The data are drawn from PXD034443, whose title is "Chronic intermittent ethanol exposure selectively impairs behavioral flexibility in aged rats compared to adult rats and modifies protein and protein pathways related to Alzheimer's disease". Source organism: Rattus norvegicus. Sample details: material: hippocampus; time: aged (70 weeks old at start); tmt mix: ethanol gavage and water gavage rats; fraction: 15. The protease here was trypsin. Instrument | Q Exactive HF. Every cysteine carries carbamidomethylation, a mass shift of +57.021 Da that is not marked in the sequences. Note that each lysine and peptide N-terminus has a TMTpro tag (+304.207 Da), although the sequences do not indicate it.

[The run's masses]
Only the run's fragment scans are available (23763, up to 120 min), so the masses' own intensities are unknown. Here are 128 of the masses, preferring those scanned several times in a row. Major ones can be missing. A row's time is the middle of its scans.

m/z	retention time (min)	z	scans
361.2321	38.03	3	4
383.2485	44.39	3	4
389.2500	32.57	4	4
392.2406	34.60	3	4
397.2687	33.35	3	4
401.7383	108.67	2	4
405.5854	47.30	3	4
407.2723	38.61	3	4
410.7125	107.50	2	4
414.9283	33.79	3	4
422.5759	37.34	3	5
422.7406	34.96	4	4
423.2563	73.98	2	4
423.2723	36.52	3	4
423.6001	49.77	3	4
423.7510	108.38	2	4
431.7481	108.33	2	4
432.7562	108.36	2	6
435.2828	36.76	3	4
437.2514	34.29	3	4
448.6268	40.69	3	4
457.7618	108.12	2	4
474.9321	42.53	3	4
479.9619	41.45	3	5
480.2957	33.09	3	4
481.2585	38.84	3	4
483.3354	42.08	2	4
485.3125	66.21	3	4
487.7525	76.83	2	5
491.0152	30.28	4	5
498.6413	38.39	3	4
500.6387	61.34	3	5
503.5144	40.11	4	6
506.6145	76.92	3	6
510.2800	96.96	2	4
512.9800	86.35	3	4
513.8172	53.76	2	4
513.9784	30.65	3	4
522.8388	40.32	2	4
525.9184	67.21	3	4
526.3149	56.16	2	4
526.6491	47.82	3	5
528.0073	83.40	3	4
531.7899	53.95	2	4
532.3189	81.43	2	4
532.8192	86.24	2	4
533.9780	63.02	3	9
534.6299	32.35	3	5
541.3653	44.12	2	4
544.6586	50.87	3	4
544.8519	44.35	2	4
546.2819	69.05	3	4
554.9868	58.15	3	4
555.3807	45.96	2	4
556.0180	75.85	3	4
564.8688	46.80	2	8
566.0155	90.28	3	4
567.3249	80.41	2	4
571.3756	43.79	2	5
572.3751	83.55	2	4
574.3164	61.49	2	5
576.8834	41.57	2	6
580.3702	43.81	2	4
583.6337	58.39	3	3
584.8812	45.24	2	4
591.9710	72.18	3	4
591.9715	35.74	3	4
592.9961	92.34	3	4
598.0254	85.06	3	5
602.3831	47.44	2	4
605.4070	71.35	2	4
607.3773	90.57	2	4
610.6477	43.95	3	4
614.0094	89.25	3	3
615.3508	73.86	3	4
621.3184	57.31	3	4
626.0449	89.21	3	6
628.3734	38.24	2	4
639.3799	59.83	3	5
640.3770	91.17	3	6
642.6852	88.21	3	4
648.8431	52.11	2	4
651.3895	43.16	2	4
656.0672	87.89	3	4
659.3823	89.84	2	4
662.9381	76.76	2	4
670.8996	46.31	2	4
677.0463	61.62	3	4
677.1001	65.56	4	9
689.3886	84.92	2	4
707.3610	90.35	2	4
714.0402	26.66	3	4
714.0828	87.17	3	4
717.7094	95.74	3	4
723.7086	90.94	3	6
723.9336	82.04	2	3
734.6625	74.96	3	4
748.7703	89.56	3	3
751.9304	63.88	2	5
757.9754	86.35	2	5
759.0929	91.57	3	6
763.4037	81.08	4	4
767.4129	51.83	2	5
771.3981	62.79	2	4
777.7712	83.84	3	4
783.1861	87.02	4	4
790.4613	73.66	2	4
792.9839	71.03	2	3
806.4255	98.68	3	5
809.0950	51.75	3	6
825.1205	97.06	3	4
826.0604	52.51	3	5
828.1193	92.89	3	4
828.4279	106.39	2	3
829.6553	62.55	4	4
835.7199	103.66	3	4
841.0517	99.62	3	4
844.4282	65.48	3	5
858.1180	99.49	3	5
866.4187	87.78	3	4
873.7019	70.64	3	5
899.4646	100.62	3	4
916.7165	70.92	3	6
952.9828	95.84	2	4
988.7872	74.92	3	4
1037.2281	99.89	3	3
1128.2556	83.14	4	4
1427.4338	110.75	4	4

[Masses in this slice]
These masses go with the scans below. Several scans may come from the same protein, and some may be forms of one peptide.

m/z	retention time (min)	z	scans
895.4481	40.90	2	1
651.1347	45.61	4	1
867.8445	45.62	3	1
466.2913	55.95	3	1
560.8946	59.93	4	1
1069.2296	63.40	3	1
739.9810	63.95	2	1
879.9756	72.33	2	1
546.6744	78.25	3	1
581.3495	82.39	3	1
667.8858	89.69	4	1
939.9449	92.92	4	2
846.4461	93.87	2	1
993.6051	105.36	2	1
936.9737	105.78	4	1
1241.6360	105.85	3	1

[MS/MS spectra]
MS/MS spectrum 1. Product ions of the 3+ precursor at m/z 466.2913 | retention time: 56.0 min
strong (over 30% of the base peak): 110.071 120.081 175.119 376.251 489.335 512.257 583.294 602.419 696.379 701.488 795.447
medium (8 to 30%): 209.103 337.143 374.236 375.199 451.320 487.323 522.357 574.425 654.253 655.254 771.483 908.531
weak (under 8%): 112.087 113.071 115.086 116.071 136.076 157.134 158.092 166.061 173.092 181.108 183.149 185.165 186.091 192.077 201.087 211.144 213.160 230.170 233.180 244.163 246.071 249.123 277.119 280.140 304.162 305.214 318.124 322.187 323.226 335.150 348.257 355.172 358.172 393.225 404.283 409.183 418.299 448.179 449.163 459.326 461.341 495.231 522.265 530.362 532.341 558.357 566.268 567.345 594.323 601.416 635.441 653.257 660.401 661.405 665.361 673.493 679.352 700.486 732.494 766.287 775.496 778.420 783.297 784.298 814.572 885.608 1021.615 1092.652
Fragment assignments: 489.34 is b2; 602.42 is b3; 583.29 is y5; 696.38 is y6; 512.26 is y4; 701.49 is b4; 376.25 is b1; 795.45 is y7; 175.12 is y1; 110.07 is immonium H; 375.20 is y3; 209.10 is int AH; 908.53 is y8; 574.43 is a3; 158.09 is y1-NH3; 461.34 is a2; 495.23 is y4-NH3; 305.21 is whole tag; 814.57 is b5; 1021.62 is y9; 322.19 is int LAH; 348.26 is a1; 181.11 is int AH-CO; 280.14 is int AHA; 566.27 is y5-NH3; 304.16 is y2; 679.35 is y6-NH3; 185.17 is int IV-CO; 885.61 is b6; 358.17 is y3-NH3; 673.49 is a4; 112.09 is immonium R-NH3; 409.18 is int AHAE; 213.16 is int IV; 393.23 is int LAHA; 778.42 is y7-NH3; 201.09 is int AE; 173.09 is int AE-CO
Candidates, best first:
- ALIVLAHAER | secure

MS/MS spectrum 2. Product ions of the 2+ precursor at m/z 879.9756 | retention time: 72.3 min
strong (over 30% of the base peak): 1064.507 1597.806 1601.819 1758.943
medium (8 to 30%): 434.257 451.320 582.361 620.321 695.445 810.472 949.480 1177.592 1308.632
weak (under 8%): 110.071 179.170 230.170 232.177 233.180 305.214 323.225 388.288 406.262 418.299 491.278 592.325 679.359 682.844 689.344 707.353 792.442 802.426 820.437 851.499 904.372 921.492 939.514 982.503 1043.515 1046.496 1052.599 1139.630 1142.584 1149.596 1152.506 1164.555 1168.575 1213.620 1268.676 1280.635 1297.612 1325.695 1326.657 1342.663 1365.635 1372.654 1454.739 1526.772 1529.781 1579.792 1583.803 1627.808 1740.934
Fragment assignments: 1758.94 is precursor; 1064.51 is b7; 695.45 is y3; 451.32 is y1; 1177.59 is b8; 434.26 is b1; 1308.63 is b9; 949.48 is b6; 582.36 is y2; 810.47 is y4; 620.32 is b3; 707.35 is b4; 820.44 is b5; 939.51 is y5; 1325.70 is y9; 305.21 is whole tag; 1139.63 is y7; 1052.60 is y6; 792.44 is a5; 491.28 is b2; 592.33 is a3; 921.49 is a6; 406.26 is a1; 1149.60 is a8; 802.43 is b5-H2O; 1046.50 is b7-H2O; 1280.64 is a9; 689.34 is b4-H2O; 1268.68 is y8; 679.36 is a4
Candidates, best first:
- EGESLEDLMK | secure

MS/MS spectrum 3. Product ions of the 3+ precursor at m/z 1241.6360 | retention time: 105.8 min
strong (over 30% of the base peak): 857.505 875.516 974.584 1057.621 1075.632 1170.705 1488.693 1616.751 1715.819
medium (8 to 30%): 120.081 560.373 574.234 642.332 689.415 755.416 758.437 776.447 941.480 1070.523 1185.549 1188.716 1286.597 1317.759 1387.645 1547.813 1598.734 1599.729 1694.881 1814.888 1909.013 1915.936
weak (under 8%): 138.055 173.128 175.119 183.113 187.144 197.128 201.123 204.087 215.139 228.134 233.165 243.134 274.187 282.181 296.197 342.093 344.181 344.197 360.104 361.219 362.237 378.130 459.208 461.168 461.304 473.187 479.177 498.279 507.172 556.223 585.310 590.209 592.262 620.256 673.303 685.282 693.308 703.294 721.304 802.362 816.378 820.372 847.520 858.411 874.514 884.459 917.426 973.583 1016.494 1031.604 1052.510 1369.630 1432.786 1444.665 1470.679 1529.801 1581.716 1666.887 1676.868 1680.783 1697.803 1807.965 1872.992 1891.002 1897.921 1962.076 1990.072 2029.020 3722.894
Fragment assignments: 974.58 is b7; 1170.71 is b9-H2O; 1057.62 is b8-H2O; 875.52 is b6; 1075.63 is b8; 1488.69 is y14; 1715.82 is y16; 857.51 is b6-H2O; 1616.75 is y15; 1387.65 is y13; 776.45 is b5; 1070.52 is y10; 941.48 is y9; 1286.60 is y12; 1915.94 is y18; 758.44 is b5-H2O; 1547.81 is b12; 1188.72 is b9; 689.42 is b4; 1317.76 is b10; 1599.73 is y15-NH3; 1185.55 is y11; 1694.88 is b13; 755.42 is y7; 642.33 is y6; 1814.89 is y17; 560.37 is b3; 120.08 is immonium F; 1598.73 is y15-H2O; 1909.01 is b15; 461.30 is b2; 215.14 is int TI; 1432.79 is b11; 473.19 is int IEDD; 360.10 is int EDD; 1697.80 is y16-H2O; 1807.97 is b14; 1470.68 is y14-H2O; 847.52 is a6; 361.22 is y3; 175.12 is y1; 1529.80 is b12-H2O; 498.28 is y4; 1052.51 is y10-H2O; 201.12 is int VT; 187.14 is int TI-CO; 1891.00 is b15-H2O; 2029.02 is y19; 884.46 is y8; 344.18 is int TIE; 858.41 is y16^2; 1897.92 is y18-H2O; 344.20 is y3-NH3; 1369.63 is y13-H2O; 342.09 is int EDD-H2O; 507.17 is int EDDF; 585.31 is y5; 1990.07 is b16-H2O; 173.13 is int VT-CO; 1676.87 is b13-H2O; 243.13 is int IE; 228.13 is int VQ; 459.21 is int TIED; 183.11 is int VT-H2O; 362.24 is b1; 274.19 is y2; 197.13 is int TI-H2O; 378.13 is int DDF; 1666.89 is a13; 3722.89 is precursor
Candidates, best first:
- GVVESVVTIEDDFITVVQTTTDEGELGSHSVR | secure

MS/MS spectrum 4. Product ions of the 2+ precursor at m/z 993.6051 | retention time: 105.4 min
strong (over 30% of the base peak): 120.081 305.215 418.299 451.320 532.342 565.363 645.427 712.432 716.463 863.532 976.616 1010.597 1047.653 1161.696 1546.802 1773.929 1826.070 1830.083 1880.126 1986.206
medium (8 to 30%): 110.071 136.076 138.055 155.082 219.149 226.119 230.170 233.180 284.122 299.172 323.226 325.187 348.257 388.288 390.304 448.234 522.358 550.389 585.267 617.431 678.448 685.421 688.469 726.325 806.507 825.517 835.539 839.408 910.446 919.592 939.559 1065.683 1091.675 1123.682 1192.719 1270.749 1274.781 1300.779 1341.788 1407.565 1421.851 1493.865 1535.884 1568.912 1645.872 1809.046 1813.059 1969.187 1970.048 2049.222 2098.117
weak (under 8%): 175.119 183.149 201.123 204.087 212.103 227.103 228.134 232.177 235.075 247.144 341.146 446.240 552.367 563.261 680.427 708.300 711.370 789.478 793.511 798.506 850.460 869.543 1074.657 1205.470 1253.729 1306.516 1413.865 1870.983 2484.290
Fragment assignments: 1986.21 is precursor; 863.53 is b5; 716.46 is b4; 451.32 is y1; 976.62 is b6; 645.43 is b3; 1010.60 is y6; 418.30 is b1; 712.43 is y3; 565.36 is y2; 305.22 is whole tag; 532.34 is b2; 1047.65 is b7; 120.08 is immonium F; 1161.70 is b8; 1274.78 is b9; 1123.68 is y7; 1270.75 is y8; 825.52 is y4; 1341.79 is y9; 617.43 is a3; 390.30 is a1; 939.56 is y5; 835.54 is a5; 1568.91 is y11; 1535.88 is b11; 1421.85 is b10; 299.17 is int NLA; 688.47 is a4; 446.24 is int NLAF; 1253.73 is y8-NH3; 228.13 is int NL
Candidates, best first:
- LNLAFIANLFNK | secure

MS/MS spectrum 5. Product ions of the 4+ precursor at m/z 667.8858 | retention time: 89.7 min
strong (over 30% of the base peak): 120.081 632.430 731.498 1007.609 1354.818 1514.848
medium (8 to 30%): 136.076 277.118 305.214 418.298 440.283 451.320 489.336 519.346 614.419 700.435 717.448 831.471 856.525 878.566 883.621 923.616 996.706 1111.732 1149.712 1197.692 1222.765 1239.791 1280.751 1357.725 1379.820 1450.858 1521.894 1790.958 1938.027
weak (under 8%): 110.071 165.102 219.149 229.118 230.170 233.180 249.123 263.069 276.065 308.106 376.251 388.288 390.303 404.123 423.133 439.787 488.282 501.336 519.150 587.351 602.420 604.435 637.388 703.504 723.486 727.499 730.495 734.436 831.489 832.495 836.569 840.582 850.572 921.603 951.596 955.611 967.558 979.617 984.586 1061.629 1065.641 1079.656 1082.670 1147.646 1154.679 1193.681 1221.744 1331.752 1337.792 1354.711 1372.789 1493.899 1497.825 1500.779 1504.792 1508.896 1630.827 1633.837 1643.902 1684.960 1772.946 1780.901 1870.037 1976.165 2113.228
Fragment assignments: 731.50 is b4; 120.08 is immonium F; 632.43 is b3; 1354.82 is y6; 1514.85 is y7; 1007.61 is b6; 878.57 is b5; 1111.73 is y4; 519.35 is b2; 451.32 is y1; 996.71 is y3; 883.62 is y2; 1239.79 is y5; 277.12 is int FE; 1222.77 is y5-NH3; 614.42 is b3-H2O; 418.30 is b1; 1790.96 is y9; 305.21 is whole tag; 1938.03 is y10; 501.34 is b2-H2O; 1772.95 is y9-H2O; 249.12 is int FE-CO; 604.44 is a3; 703.50 is a4; 1497.83 is y7-NH3; 1154.68 is b7; 276.07 is int CD; 308.11 is int FC; 979.62 is a6; 1337.79 is y6-NH3; 519.15 is int CDQD; 423.13 is int FCD; 390.30 is a1; 850.57 is a5; 1643.90 is y8-H2O; 404.12 is int CDQ; 229.12 is int DL
Candidates, best first:
- LTLVFEFCDQDLKK | secure

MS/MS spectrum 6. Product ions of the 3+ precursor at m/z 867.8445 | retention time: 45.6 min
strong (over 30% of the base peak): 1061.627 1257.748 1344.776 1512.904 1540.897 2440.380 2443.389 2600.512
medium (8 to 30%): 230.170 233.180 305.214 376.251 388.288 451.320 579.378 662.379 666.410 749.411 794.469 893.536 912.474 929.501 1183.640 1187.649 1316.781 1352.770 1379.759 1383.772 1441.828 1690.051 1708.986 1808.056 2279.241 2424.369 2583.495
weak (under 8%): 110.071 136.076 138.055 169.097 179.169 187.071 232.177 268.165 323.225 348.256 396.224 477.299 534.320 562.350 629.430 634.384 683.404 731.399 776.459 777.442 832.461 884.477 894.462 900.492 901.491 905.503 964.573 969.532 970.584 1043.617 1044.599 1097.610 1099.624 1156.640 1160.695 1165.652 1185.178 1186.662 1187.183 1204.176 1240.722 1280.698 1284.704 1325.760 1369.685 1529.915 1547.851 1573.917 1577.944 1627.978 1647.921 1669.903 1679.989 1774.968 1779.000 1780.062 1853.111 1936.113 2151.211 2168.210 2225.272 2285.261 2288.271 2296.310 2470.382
Fragment assignments: 1061.63 is y7; 1344.78 is b7; 1540.90 is b9; 1257.75 is y9; 1512.90 is a9; 666.41 is y3; 794.47 is y4; 451.32 is y1; 1316.78 is a7; 1708.99 is b11; 1441.83 is b8; 893.54 is y5; 305.21 is whole tag; 912.47 is b6; 1808.06 is b12; 376.25 is b1; 749.41 is b5; 662.38 is b4; 579.38 is y2; 1690.05 is y10; 1936.11 is b13; 777.44 is y4-NH3; 884.48 is a6; 964.57 is y6; 477.30 is b2; 1044.60 is y7-NH3; 1160.70 is y8; 894.46 is b6-H2O; 169.10 is int PA; 396.22 is int PAVQ; 348.26 is a1; 2151.21 is b15; 534.32 is b3; 268.17 is int VPA; 731.40 is b5-H2O; 629.43 is int KPV; 1240.72 is y9-NH3; 1853.11 is y11; 776.46 is y4-H2O; 1780.06 is a12; 634.38 is a4; 970.58 is y12^2; 136.08 is immonium Y; 1043.62 is y7-H2O; 562.35 is y2-NH3; 683.40 is int SYK
Candidates, best first:
- ATGQSYKPVPAVQSQK | secure

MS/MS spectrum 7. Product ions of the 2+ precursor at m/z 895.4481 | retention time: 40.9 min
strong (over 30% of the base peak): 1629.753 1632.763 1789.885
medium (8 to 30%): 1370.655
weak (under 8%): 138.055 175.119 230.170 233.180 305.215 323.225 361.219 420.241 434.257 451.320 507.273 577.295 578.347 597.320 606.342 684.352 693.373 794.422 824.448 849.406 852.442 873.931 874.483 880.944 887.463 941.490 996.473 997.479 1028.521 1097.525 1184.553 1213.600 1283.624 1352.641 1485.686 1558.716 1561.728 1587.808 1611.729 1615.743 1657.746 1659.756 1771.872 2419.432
Fragment assignments: 1789.89 is precursor; 1370.66 is y13; 1184.55 is y11; 420.24 is b1; 175.12 is y1; 606.34 is b3; 361.22 is y3; 1283.62 is y12; 507.27 is b2; 849.41 is y8; 1097.53 is y10; 693.37 is b4; 1028.52 is b7; 578.35 is a3; 794.42 is b5; 305.22 is whole tag; 941.49 is b6; 1213.60 is b9; 997.48 is y9 13C; 1352.64 is y13-H2O; 996.47 is y9; 577.30 is y5
Candidates, best first:
- DSVSTFSGQSESVR | secure

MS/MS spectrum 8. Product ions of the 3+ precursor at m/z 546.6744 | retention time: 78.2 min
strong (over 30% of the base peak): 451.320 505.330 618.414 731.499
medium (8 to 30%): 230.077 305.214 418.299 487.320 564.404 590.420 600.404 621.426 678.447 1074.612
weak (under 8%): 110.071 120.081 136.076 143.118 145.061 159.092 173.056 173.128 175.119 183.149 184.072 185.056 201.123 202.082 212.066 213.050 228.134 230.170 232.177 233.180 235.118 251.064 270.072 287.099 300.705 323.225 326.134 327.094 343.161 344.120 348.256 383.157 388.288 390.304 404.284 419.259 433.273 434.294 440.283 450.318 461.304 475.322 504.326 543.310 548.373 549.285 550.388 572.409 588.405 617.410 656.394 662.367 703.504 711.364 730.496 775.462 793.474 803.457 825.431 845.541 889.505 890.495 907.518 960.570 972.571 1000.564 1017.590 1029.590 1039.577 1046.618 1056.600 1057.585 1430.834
Fragment assignments: 451.32 is y1; 618.41 is b3; 505.33 is b2; 731.50 is b4; 418.30 is b1; 564.40 is y2; 678.45 is y4; 600.40 is b3-H2O; 621.43 is y3; 230.08 is int ND; 487.32 is b2-H2O; 590.42 is a3; 305.21 is whole tag; 1074.61 is b8; 793.47 is y5; 1057.59 is b8-NH3; 845.54 is b5; 960.57 is b6; 390.30 is a1; 228.13 is int LN; 907.52 is y6; 703.50 is a4; 343.16 is int LND; 202.08 is int ND-CO; 1017.59 is b7; 1000.56 is b7-NH3; 287.10 is int NDG; 344.12 is int NDGG; 173.06 is int DG; 775.46 is y5-H2O; 890.50 is y6-NH3; 1056.60 is b8-H2O; 889.51 is y6-H2O; 201.12 is int SL; 1046.62 is a8; 145.06 is int DG-CO; 173.13 is int SL-CO; 434.29 is y1-NH3
Candidates, best first:
- ISLLNDGGLK | secure

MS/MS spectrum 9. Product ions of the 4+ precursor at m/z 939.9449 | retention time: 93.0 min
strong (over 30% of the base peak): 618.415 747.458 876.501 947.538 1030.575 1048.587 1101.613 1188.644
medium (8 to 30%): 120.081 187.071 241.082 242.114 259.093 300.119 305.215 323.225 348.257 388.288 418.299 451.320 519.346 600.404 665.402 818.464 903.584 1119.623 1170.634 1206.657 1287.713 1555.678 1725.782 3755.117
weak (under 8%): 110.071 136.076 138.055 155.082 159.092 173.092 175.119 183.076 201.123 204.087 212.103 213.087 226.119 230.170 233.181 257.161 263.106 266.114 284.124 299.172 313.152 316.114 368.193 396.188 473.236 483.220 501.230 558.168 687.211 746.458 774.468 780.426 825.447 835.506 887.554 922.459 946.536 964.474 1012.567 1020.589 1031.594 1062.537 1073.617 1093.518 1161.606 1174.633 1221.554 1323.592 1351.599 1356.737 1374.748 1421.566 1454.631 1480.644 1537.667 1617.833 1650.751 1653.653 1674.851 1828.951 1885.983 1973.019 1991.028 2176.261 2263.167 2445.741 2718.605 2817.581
Fragment assignments: 947.54 is b6; 876.50 is b5; 747.46 is b4; 1030.58 is b7-H2O; 1188.64 is b9-H2O; 1048.59 is b7; 618.42 is b3; 1101.61 is b8-H2O; 187.07 is y2-H2O; 1287.71 is b10-H2O; 1119.62 is b8; 259.09 is int EE; 241.08 is int EE-H2O; 1555.68 is y11-H3PO4; 1206.66 is b9; 519.35 is b2; 418.30 is b1; 305.22 is whole tag; 665.40 is int TMK; 600.40 is b3-H2O; 1725.78 is y13-H3PO4; 155.08 is int AT-H2O; 1653.65 is y11; 1454.63 is y10-H3PO4; 1991.03 is b18; 1323.59 is y9-H3PO4; 173.09 is int AT; 316.11 is y3-H2O; 780.43 is int TMKD; 1421.57 is y9; 1617.83 is b14-H2O; 1674.85 is b15-H2O; 1020.59 is a7; 299.17 is int GLQ; 1374.75 is b11-H2O; 1973.02 is b18-H2O; 201.12 is int TV
Candidates, best first:
- LTVEEATASVSEGGGLQGITMKDS[Phospho]DEEEEG | favoured

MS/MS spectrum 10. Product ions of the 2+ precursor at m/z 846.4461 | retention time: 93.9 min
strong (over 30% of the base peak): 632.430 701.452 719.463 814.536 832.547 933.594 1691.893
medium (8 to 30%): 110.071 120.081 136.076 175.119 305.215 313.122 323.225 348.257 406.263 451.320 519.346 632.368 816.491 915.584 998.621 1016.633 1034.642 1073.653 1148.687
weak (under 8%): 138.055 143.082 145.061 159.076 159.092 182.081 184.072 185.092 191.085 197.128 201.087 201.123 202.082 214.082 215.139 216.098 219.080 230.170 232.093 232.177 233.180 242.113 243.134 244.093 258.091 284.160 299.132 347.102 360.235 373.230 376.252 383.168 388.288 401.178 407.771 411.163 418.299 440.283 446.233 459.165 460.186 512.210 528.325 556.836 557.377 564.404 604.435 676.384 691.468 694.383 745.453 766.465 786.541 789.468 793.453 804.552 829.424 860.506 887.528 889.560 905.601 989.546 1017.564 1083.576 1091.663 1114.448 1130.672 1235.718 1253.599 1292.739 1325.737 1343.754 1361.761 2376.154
Fragment assignments: 1691.89 is precursor; 719.46 is b4; 933.59 is b6; 632.43 is b3; 832.55 is b5; 701.45 is b4-H2O; 814.54 is b5-H2O; 915.58 is b6-H2O; 1016.63 is b7-H2O; 519.35 is b2; 1073.65 is b8-H2O; 406.26 is b1; 136.08 is immonium Y; 313.12 is y2; 1148.69 is b9; 305.22 is whole tag; 1034.64 is b7; 804.55 is a5; 1091.66 is b8; 191.09 is int SM-CO; 182.08 is y1; 232.09 is int SGS; 145.06 is int GS; 1361.76 is b12-H2O; 214.08 is int SGS-H2O; 604.44 is a3; 1130.67 is b9-H2O; 219.08 is int SM; 159.08 is int TG; 216.10 is int TGG; 202.08 is int GGS; 215.14 is int IT; 1235.72 is b10; 197.13 is int IT-H2O; 201.12 is int LS; 1292.74 is b11; 184.07 is int GGS-H2O; 691.47 is a4; 905.60 is a6
Candidates, best first:
- TLLSITTGGSGSMY | secure

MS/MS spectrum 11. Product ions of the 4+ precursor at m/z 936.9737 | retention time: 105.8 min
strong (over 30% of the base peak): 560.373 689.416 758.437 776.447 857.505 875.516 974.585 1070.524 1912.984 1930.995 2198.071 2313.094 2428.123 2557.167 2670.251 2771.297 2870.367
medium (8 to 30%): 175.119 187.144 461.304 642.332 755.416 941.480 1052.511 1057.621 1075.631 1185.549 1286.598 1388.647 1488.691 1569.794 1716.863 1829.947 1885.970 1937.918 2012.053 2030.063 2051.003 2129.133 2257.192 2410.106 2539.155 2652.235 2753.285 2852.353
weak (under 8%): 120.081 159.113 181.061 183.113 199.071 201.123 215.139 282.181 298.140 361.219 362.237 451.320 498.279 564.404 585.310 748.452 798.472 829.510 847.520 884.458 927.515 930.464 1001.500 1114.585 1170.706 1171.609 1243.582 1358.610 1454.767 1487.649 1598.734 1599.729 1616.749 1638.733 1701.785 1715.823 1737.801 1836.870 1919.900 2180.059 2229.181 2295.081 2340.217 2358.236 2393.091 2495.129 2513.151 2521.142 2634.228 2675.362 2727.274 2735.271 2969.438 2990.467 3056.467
Compared with scan 3, this peptide measures about 21.98 Da heavier. The peaks in common include scan 3's y8, y9, y10, y11, y12, y14, y15 and y16. Moved by the same mass: scan 3's b12 to 1569.79, b13 to 1716.86, b14 to 1829.95, b15 to 1931.00.
Fragment assignments: 2771.30 is y25; 2557.17 is y23; 758.44 is b5-H2O; 776.45 is b5; 2428.12 is y22; 875.52 is b6; 2670.25 is y24; 857.51 is b6-H2O; 1931.00 is b15; 2870.37 is y26; 1912.98 is b15-H2O; 689.42 is b4; 2313.09 is y21; 1070.52 is y10; 560.37 is b3; 974.59 is b7; 2539.16 is y23-H2O; 941.48 is y9; 1057.62 is b8-H2O; 1075.63 is b8; 1716.86 is b13; 755.42 is y7; 1185.55 is y11; 642.33 is y6; 1286.60 is y12; 461.30 is b2; 2030.06 is b16; 1488.69 is y14; 2753.29 is y25-H2O; 1829.95 is b14; 2129.13 is b17; 1569.79 is b12; 2012.05 is b16-H2O; 2410.11 is y22-H2O; 2257.19 is b18; 175.12 is y1; 187.14 is int TI-CO; 2852.35 is y26-H2O; 2652.24 is y24-H2O; 1052.51 is y10-H2O; 1170.71 is b9-H2O; 847.52 is a6; 1616.75 is y15; 201.12 is int VT; 884.46 is y8; 1599.73 is y15-NH3; 120.08 is immonium F; 2295.08 is y21-H2O; 585.31 is y5; 215.14 is int TI; 361.22 is y3; 498.28 is y4; 2340.22 is b19-H2O; 1598.73 is y15-H2O; 3056.47 is y28; 748.45 is a5; 2969.44 is y27; 2990.47 is b25; 2358.24 is b19; 2675.36 is b22; 1715.82 is y16; 2229.18 is a18; 183.11 is int VT-H2O; 362.24 is b1
Candidates, best first:
- GVVESVVTIEDDFITVVQTTTDEGELGSHSVR, carrying a sodium ion in place of a proton (+21.982 Da) at an undetermined site | probable

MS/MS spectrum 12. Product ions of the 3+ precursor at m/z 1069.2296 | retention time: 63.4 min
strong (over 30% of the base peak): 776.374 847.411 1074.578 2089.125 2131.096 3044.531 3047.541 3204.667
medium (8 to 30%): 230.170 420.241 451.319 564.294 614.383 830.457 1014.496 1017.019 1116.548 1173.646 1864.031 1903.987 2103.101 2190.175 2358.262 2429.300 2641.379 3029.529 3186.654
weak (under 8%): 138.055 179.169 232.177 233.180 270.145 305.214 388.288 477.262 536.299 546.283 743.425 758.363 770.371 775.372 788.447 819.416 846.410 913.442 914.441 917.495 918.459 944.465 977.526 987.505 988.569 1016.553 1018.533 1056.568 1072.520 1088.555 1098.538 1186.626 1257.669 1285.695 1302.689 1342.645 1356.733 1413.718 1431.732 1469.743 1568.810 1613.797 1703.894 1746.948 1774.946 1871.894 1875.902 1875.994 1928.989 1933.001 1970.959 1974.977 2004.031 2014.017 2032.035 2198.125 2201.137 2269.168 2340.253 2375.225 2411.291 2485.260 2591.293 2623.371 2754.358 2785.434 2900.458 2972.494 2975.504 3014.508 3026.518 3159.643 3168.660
Fragment assignments: 1074.58 is y6; 776.37 is b5; 847.41 is b6; 1017.02 is b14^2; 564.29 is b3; 1116.55 is b9; 420.24 is b1; 451.32 is y1; 614.38 is y2; 830.46 is y4; 1173.65 is y7; 1903.99 is b13; 1864.03 is y10; 1774.95 is b12; 305.21 is whole tag; 1098.54 is b9-H2O; 743.43 is y3; 1431.73 is y9; 1302.69 is y8; 1016.55 is int PEKEEV; 536.30 is a3; 917.50 is int PEKEE; 977.53 is y5; 477.26 is b2; 819.42 is a6; 1342.65 is b11; 1056.57 is y6-H2O; 1088.56 is a9; 944.47 is b7; 1746.95 is a12; 1875.99 is a13; 546.28 is b3-H2O; 270.15 is int PAT; 758.36 is b5-H2O; 788.45 is int PEKE; 1413.72 is y9-H2O
Candidates, best first:
- DGSPDAPATPEKEEVPFSEYK | secure

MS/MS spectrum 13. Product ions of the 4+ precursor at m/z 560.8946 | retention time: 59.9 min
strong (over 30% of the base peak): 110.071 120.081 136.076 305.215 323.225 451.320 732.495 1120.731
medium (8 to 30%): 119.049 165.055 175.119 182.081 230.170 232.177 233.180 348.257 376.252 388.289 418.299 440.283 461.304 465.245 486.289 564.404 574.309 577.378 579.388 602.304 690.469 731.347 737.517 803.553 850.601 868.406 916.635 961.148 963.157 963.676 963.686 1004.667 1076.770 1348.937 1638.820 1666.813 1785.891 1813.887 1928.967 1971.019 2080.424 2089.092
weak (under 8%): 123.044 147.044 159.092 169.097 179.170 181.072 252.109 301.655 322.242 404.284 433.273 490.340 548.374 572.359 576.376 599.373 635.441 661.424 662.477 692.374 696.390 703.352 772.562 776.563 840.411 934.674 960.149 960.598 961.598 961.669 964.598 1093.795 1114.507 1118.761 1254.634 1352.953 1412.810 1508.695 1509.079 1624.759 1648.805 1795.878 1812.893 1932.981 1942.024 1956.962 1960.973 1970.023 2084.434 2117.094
Fragment assignments: 732.50 is y4; 305.22 is whole tag; 451.32 is y1; 850.60 is b2; 737.52 is b1; 564.40 is y2; 1076.77 is b4; 963.69 is b3; 635.44 is y3; 1509.08 is b5
Candidates, best first:
- KLILKPAIK | secure

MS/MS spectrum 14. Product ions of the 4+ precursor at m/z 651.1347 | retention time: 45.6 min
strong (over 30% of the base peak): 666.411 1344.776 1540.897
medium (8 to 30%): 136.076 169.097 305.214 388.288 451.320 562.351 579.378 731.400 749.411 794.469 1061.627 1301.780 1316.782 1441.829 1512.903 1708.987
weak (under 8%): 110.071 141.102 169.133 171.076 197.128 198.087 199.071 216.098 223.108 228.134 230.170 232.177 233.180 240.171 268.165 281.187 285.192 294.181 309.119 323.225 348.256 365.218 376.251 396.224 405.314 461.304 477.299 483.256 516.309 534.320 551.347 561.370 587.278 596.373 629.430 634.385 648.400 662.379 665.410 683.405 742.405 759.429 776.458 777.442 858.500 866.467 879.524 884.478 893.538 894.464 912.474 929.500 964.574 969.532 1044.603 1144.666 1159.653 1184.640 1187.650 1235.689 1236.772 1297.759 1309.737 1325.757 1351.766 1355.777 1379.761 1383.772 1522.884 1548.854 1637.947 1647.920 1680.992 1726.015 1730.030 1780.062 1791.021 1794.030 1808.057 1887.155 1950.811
Same neutral mass as scan 6, at another charge and at about the same time. Recurring here: that scan's b12, y1, y2, y3, y4, y5, y6 and y7.
Fragment assignments: 1344.78 is b7; 1540.90 is b9; 666.41 is y3; 451.32 is y1; 1512.90 is a9; 1708.99 is b11; 169.10 is int PA; 1316.78 is a7; 136.08 is immonium Y; 749.41 is b5; 579.38 is y2; 305.21 is whole tag; 794.47 is y4; 731.40 is b5-H2O; 1061.63 is y7; 1441.83 is b8; 562.35 is y2-NH3; 777.44 is y4-NH3; 169.13 is int PV-CO; 662.38 is b4; 776.46 is y4-H2O; 268.17 is int VPA; 1808.06 is b12; 396.22 is int PAVQ; 683.41 is int SYK; 141.10 is int PA-CO; 1680.99 is a11; 376.25 is b1; 912.47 is b6; 477.30 is b2; 534.32 is b3; 197.13 is int PV; 1044.60 is y7-NH3; 629.43 is int KPV; 365.22 is int PVPA; 596.37 is int YK; 1780.06 is a12; 216.10 is int QS; 894.46 is b6-H2O; 1791.02 is b12-NH3; 893.54 is y5; 228.13 is int VQ; 884.48 is a6; 1637.95 is b10; 648.40 is y3-H2O; 1522.88 is b9-H2O; 198.09 is int QS-H2O; 516.31 is b3-H2O; 634.39 is a4; 348.26 is a1; 561.37 is y2-H2O; 483.26 is int PAVQS; 294.18 is int PVP; 964.57 is y6
Candidates, best first:
- ATGQSYKPVPAVQSQK | secure

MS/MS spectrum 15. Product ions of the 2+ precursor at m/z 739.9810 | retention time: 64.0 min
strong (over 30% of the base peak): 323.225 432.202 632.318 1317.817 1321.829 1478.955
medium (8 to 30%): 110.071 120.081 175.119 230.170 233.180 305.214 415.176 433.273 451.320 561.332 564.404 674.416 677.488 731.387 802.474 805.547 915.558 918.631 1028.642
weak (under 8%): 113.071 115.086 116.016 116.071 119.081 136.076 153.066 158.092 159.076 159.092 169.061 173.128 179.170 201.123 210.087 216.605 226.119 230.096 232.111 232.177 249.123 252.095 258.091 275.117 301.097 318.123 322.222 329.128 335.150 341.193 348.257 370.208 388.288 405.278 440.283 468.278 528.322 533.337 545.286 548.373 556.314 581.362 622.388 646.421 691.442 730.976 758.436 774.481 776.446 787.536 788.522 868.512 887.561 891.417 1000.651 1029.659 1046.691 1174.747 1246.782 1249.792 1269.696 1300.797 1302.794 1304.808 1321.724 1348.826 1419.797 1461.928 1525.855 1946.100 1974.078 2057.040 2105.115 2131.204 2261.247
Fragment assignments: 1478.96 is precursor; 802.47 is b4; 451.32 is y1; 915.56 is b5; 433.27 is b1; 564.40 is y2; 1028.64 is b6; 674.42 is b3; 561.33 is b2; 677.49 is y3; 305.21 is whole tag; 805.55 is y4; 918.63 is y5; 1046.69 is y6; 1029.66 is y6-NH3; 405.28 is a1; 646.42 is a3; 887.56 is a5; 774.48 is a4; 788.52 is y4-NH3; 533.34 is a2; 787.54 is y4-H2O; 1000.65 is a6; 370.21 is int QLQ; 730.98 is precursor-H2O^2
Candidates, best first:
- QQLQLLK | secure

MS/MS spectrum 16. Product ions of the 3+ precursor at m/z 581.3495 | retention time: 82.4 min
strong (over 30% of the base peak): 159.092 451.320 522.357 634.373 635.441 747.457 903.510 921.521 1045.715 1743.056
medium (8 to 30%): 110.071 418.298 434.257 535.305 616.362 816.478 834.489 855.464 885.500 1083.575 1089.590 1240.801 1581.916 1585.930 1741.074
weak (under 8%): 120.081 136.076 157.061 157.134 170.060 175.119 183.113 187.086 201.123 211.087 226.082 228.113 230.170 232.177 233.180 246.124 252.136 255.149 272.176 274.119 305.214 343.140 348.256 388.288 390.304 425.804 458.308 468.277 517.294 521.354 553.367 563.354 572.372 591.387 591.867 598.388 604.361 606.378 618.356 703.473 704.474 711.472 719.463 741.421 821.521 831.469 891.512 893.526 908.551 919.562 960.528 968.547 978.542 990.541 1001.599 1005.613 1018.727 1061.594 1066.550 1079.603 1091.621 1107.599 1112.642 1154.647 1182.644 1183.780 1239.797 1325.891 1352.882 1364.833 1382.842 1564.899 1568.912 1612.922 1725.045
Fragment assignments: 159.09 is immonium W; 522.36 is y2; 634.37 is b3; 903.51 is b6-H2O; 451.32 is y1; 747.46 is b4; 635.44 is y3; 921.52 is b6; 834.49 is b5; 816.48 is b5-H2O; 535.31 is b2; 1089.59 is b7-H2O; 434.26 is b1; 616.36 is b3-H2O; 305.21 is whole tag; 606.38 is a3; 274.12 is int SW; 246.12 is int SW-CO; 893.53 is a6; 821.52 is y4; 517.29 is b2-H2O; 1079.60 is a7; 1107.60 is b7; 183.11 is int TV-H2O; 719.46 is a4; 908.55 is y5; 201.12 is int TV
Candidates, best first:
- ETVLSSWIAK | secure

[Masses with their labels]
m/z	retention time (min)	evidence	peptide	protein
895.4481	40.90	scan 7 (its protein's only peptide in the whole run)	DSVSTFSGQSESVR	Wdr24 (rests on one peptide)
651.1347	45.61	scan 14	ATGQSYKPVPAVQSQK	Cadps2
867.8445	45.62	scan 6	ATGQSYKPVPAVQSQK	Cadps2
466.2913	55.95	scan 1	ALIVLAHAER	Nqo1
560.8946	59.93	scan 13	KLILKPAIK	Map2
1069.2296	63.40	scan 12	DGSPDAPATPEKEEVPFSEYK	Map2
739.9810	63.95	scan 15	QQLQLLK	Cadps2
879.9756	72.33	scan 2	EGESLEDLMK	Lcp1
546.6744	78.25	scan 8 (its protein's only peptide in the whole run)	ISLLNDGGLK	Cntn3 (rests on one peptide)
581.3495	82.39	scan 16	ETVLSSWIAK	Cadps2
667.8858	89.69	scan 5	LTLVFEFCDQDLKK	Cdk5
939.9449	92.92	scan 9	LTVEEATASVSEGGGLQGITMKDS[Phospho]DEEEEG (uncertain)	Cadps2, if the peptide is right
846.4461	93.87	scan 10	TLLSITTGGSGSMY	Nqo1
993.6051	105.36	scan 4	LNLAFIANLFNK	Lcp1
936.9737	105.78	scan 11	GVVESVVTIEDDFITVVQTTTDEGELGSHSVR plus a sodium ion in place of a proton (+21.982 Da), site not determined	Map2
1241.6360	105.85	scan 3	GVVESVVTIEDDFITVVQTTTDEGELGSHSVR	Map2

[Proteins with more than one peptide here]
- Scans 1 and 10: 2 peptides of NAD(P)H dehydrogenase [quinone] 1 (Nqo1, P05982). These scans cover residues 6-15 and 143-156 of its 274 residues.
- Scans 2 and 4: 2 peptides of Lymphocyte cytosolic protein 1 (Lcp1, A0A8I6G984). These scans cover residues 346-355 and 454-465 of its 719 residues.
- Scans 3, 11, 12 and 13: 3 peptides of Microtubule-associated protein 2 (Map2, P15146). These scans cover residues 1286-1317, 1351-1371 and 1491-1499 of its 1861 residues.
- Scans 6, 14, 15 and 16: 3 peptides of Calcium dependent secretion activator 2 (Cadps2, A0A8I6GDI0). These scans cover residues 120-126, 200-209 and 592-607 of its 1307 residues. Scan 9 may belong here too.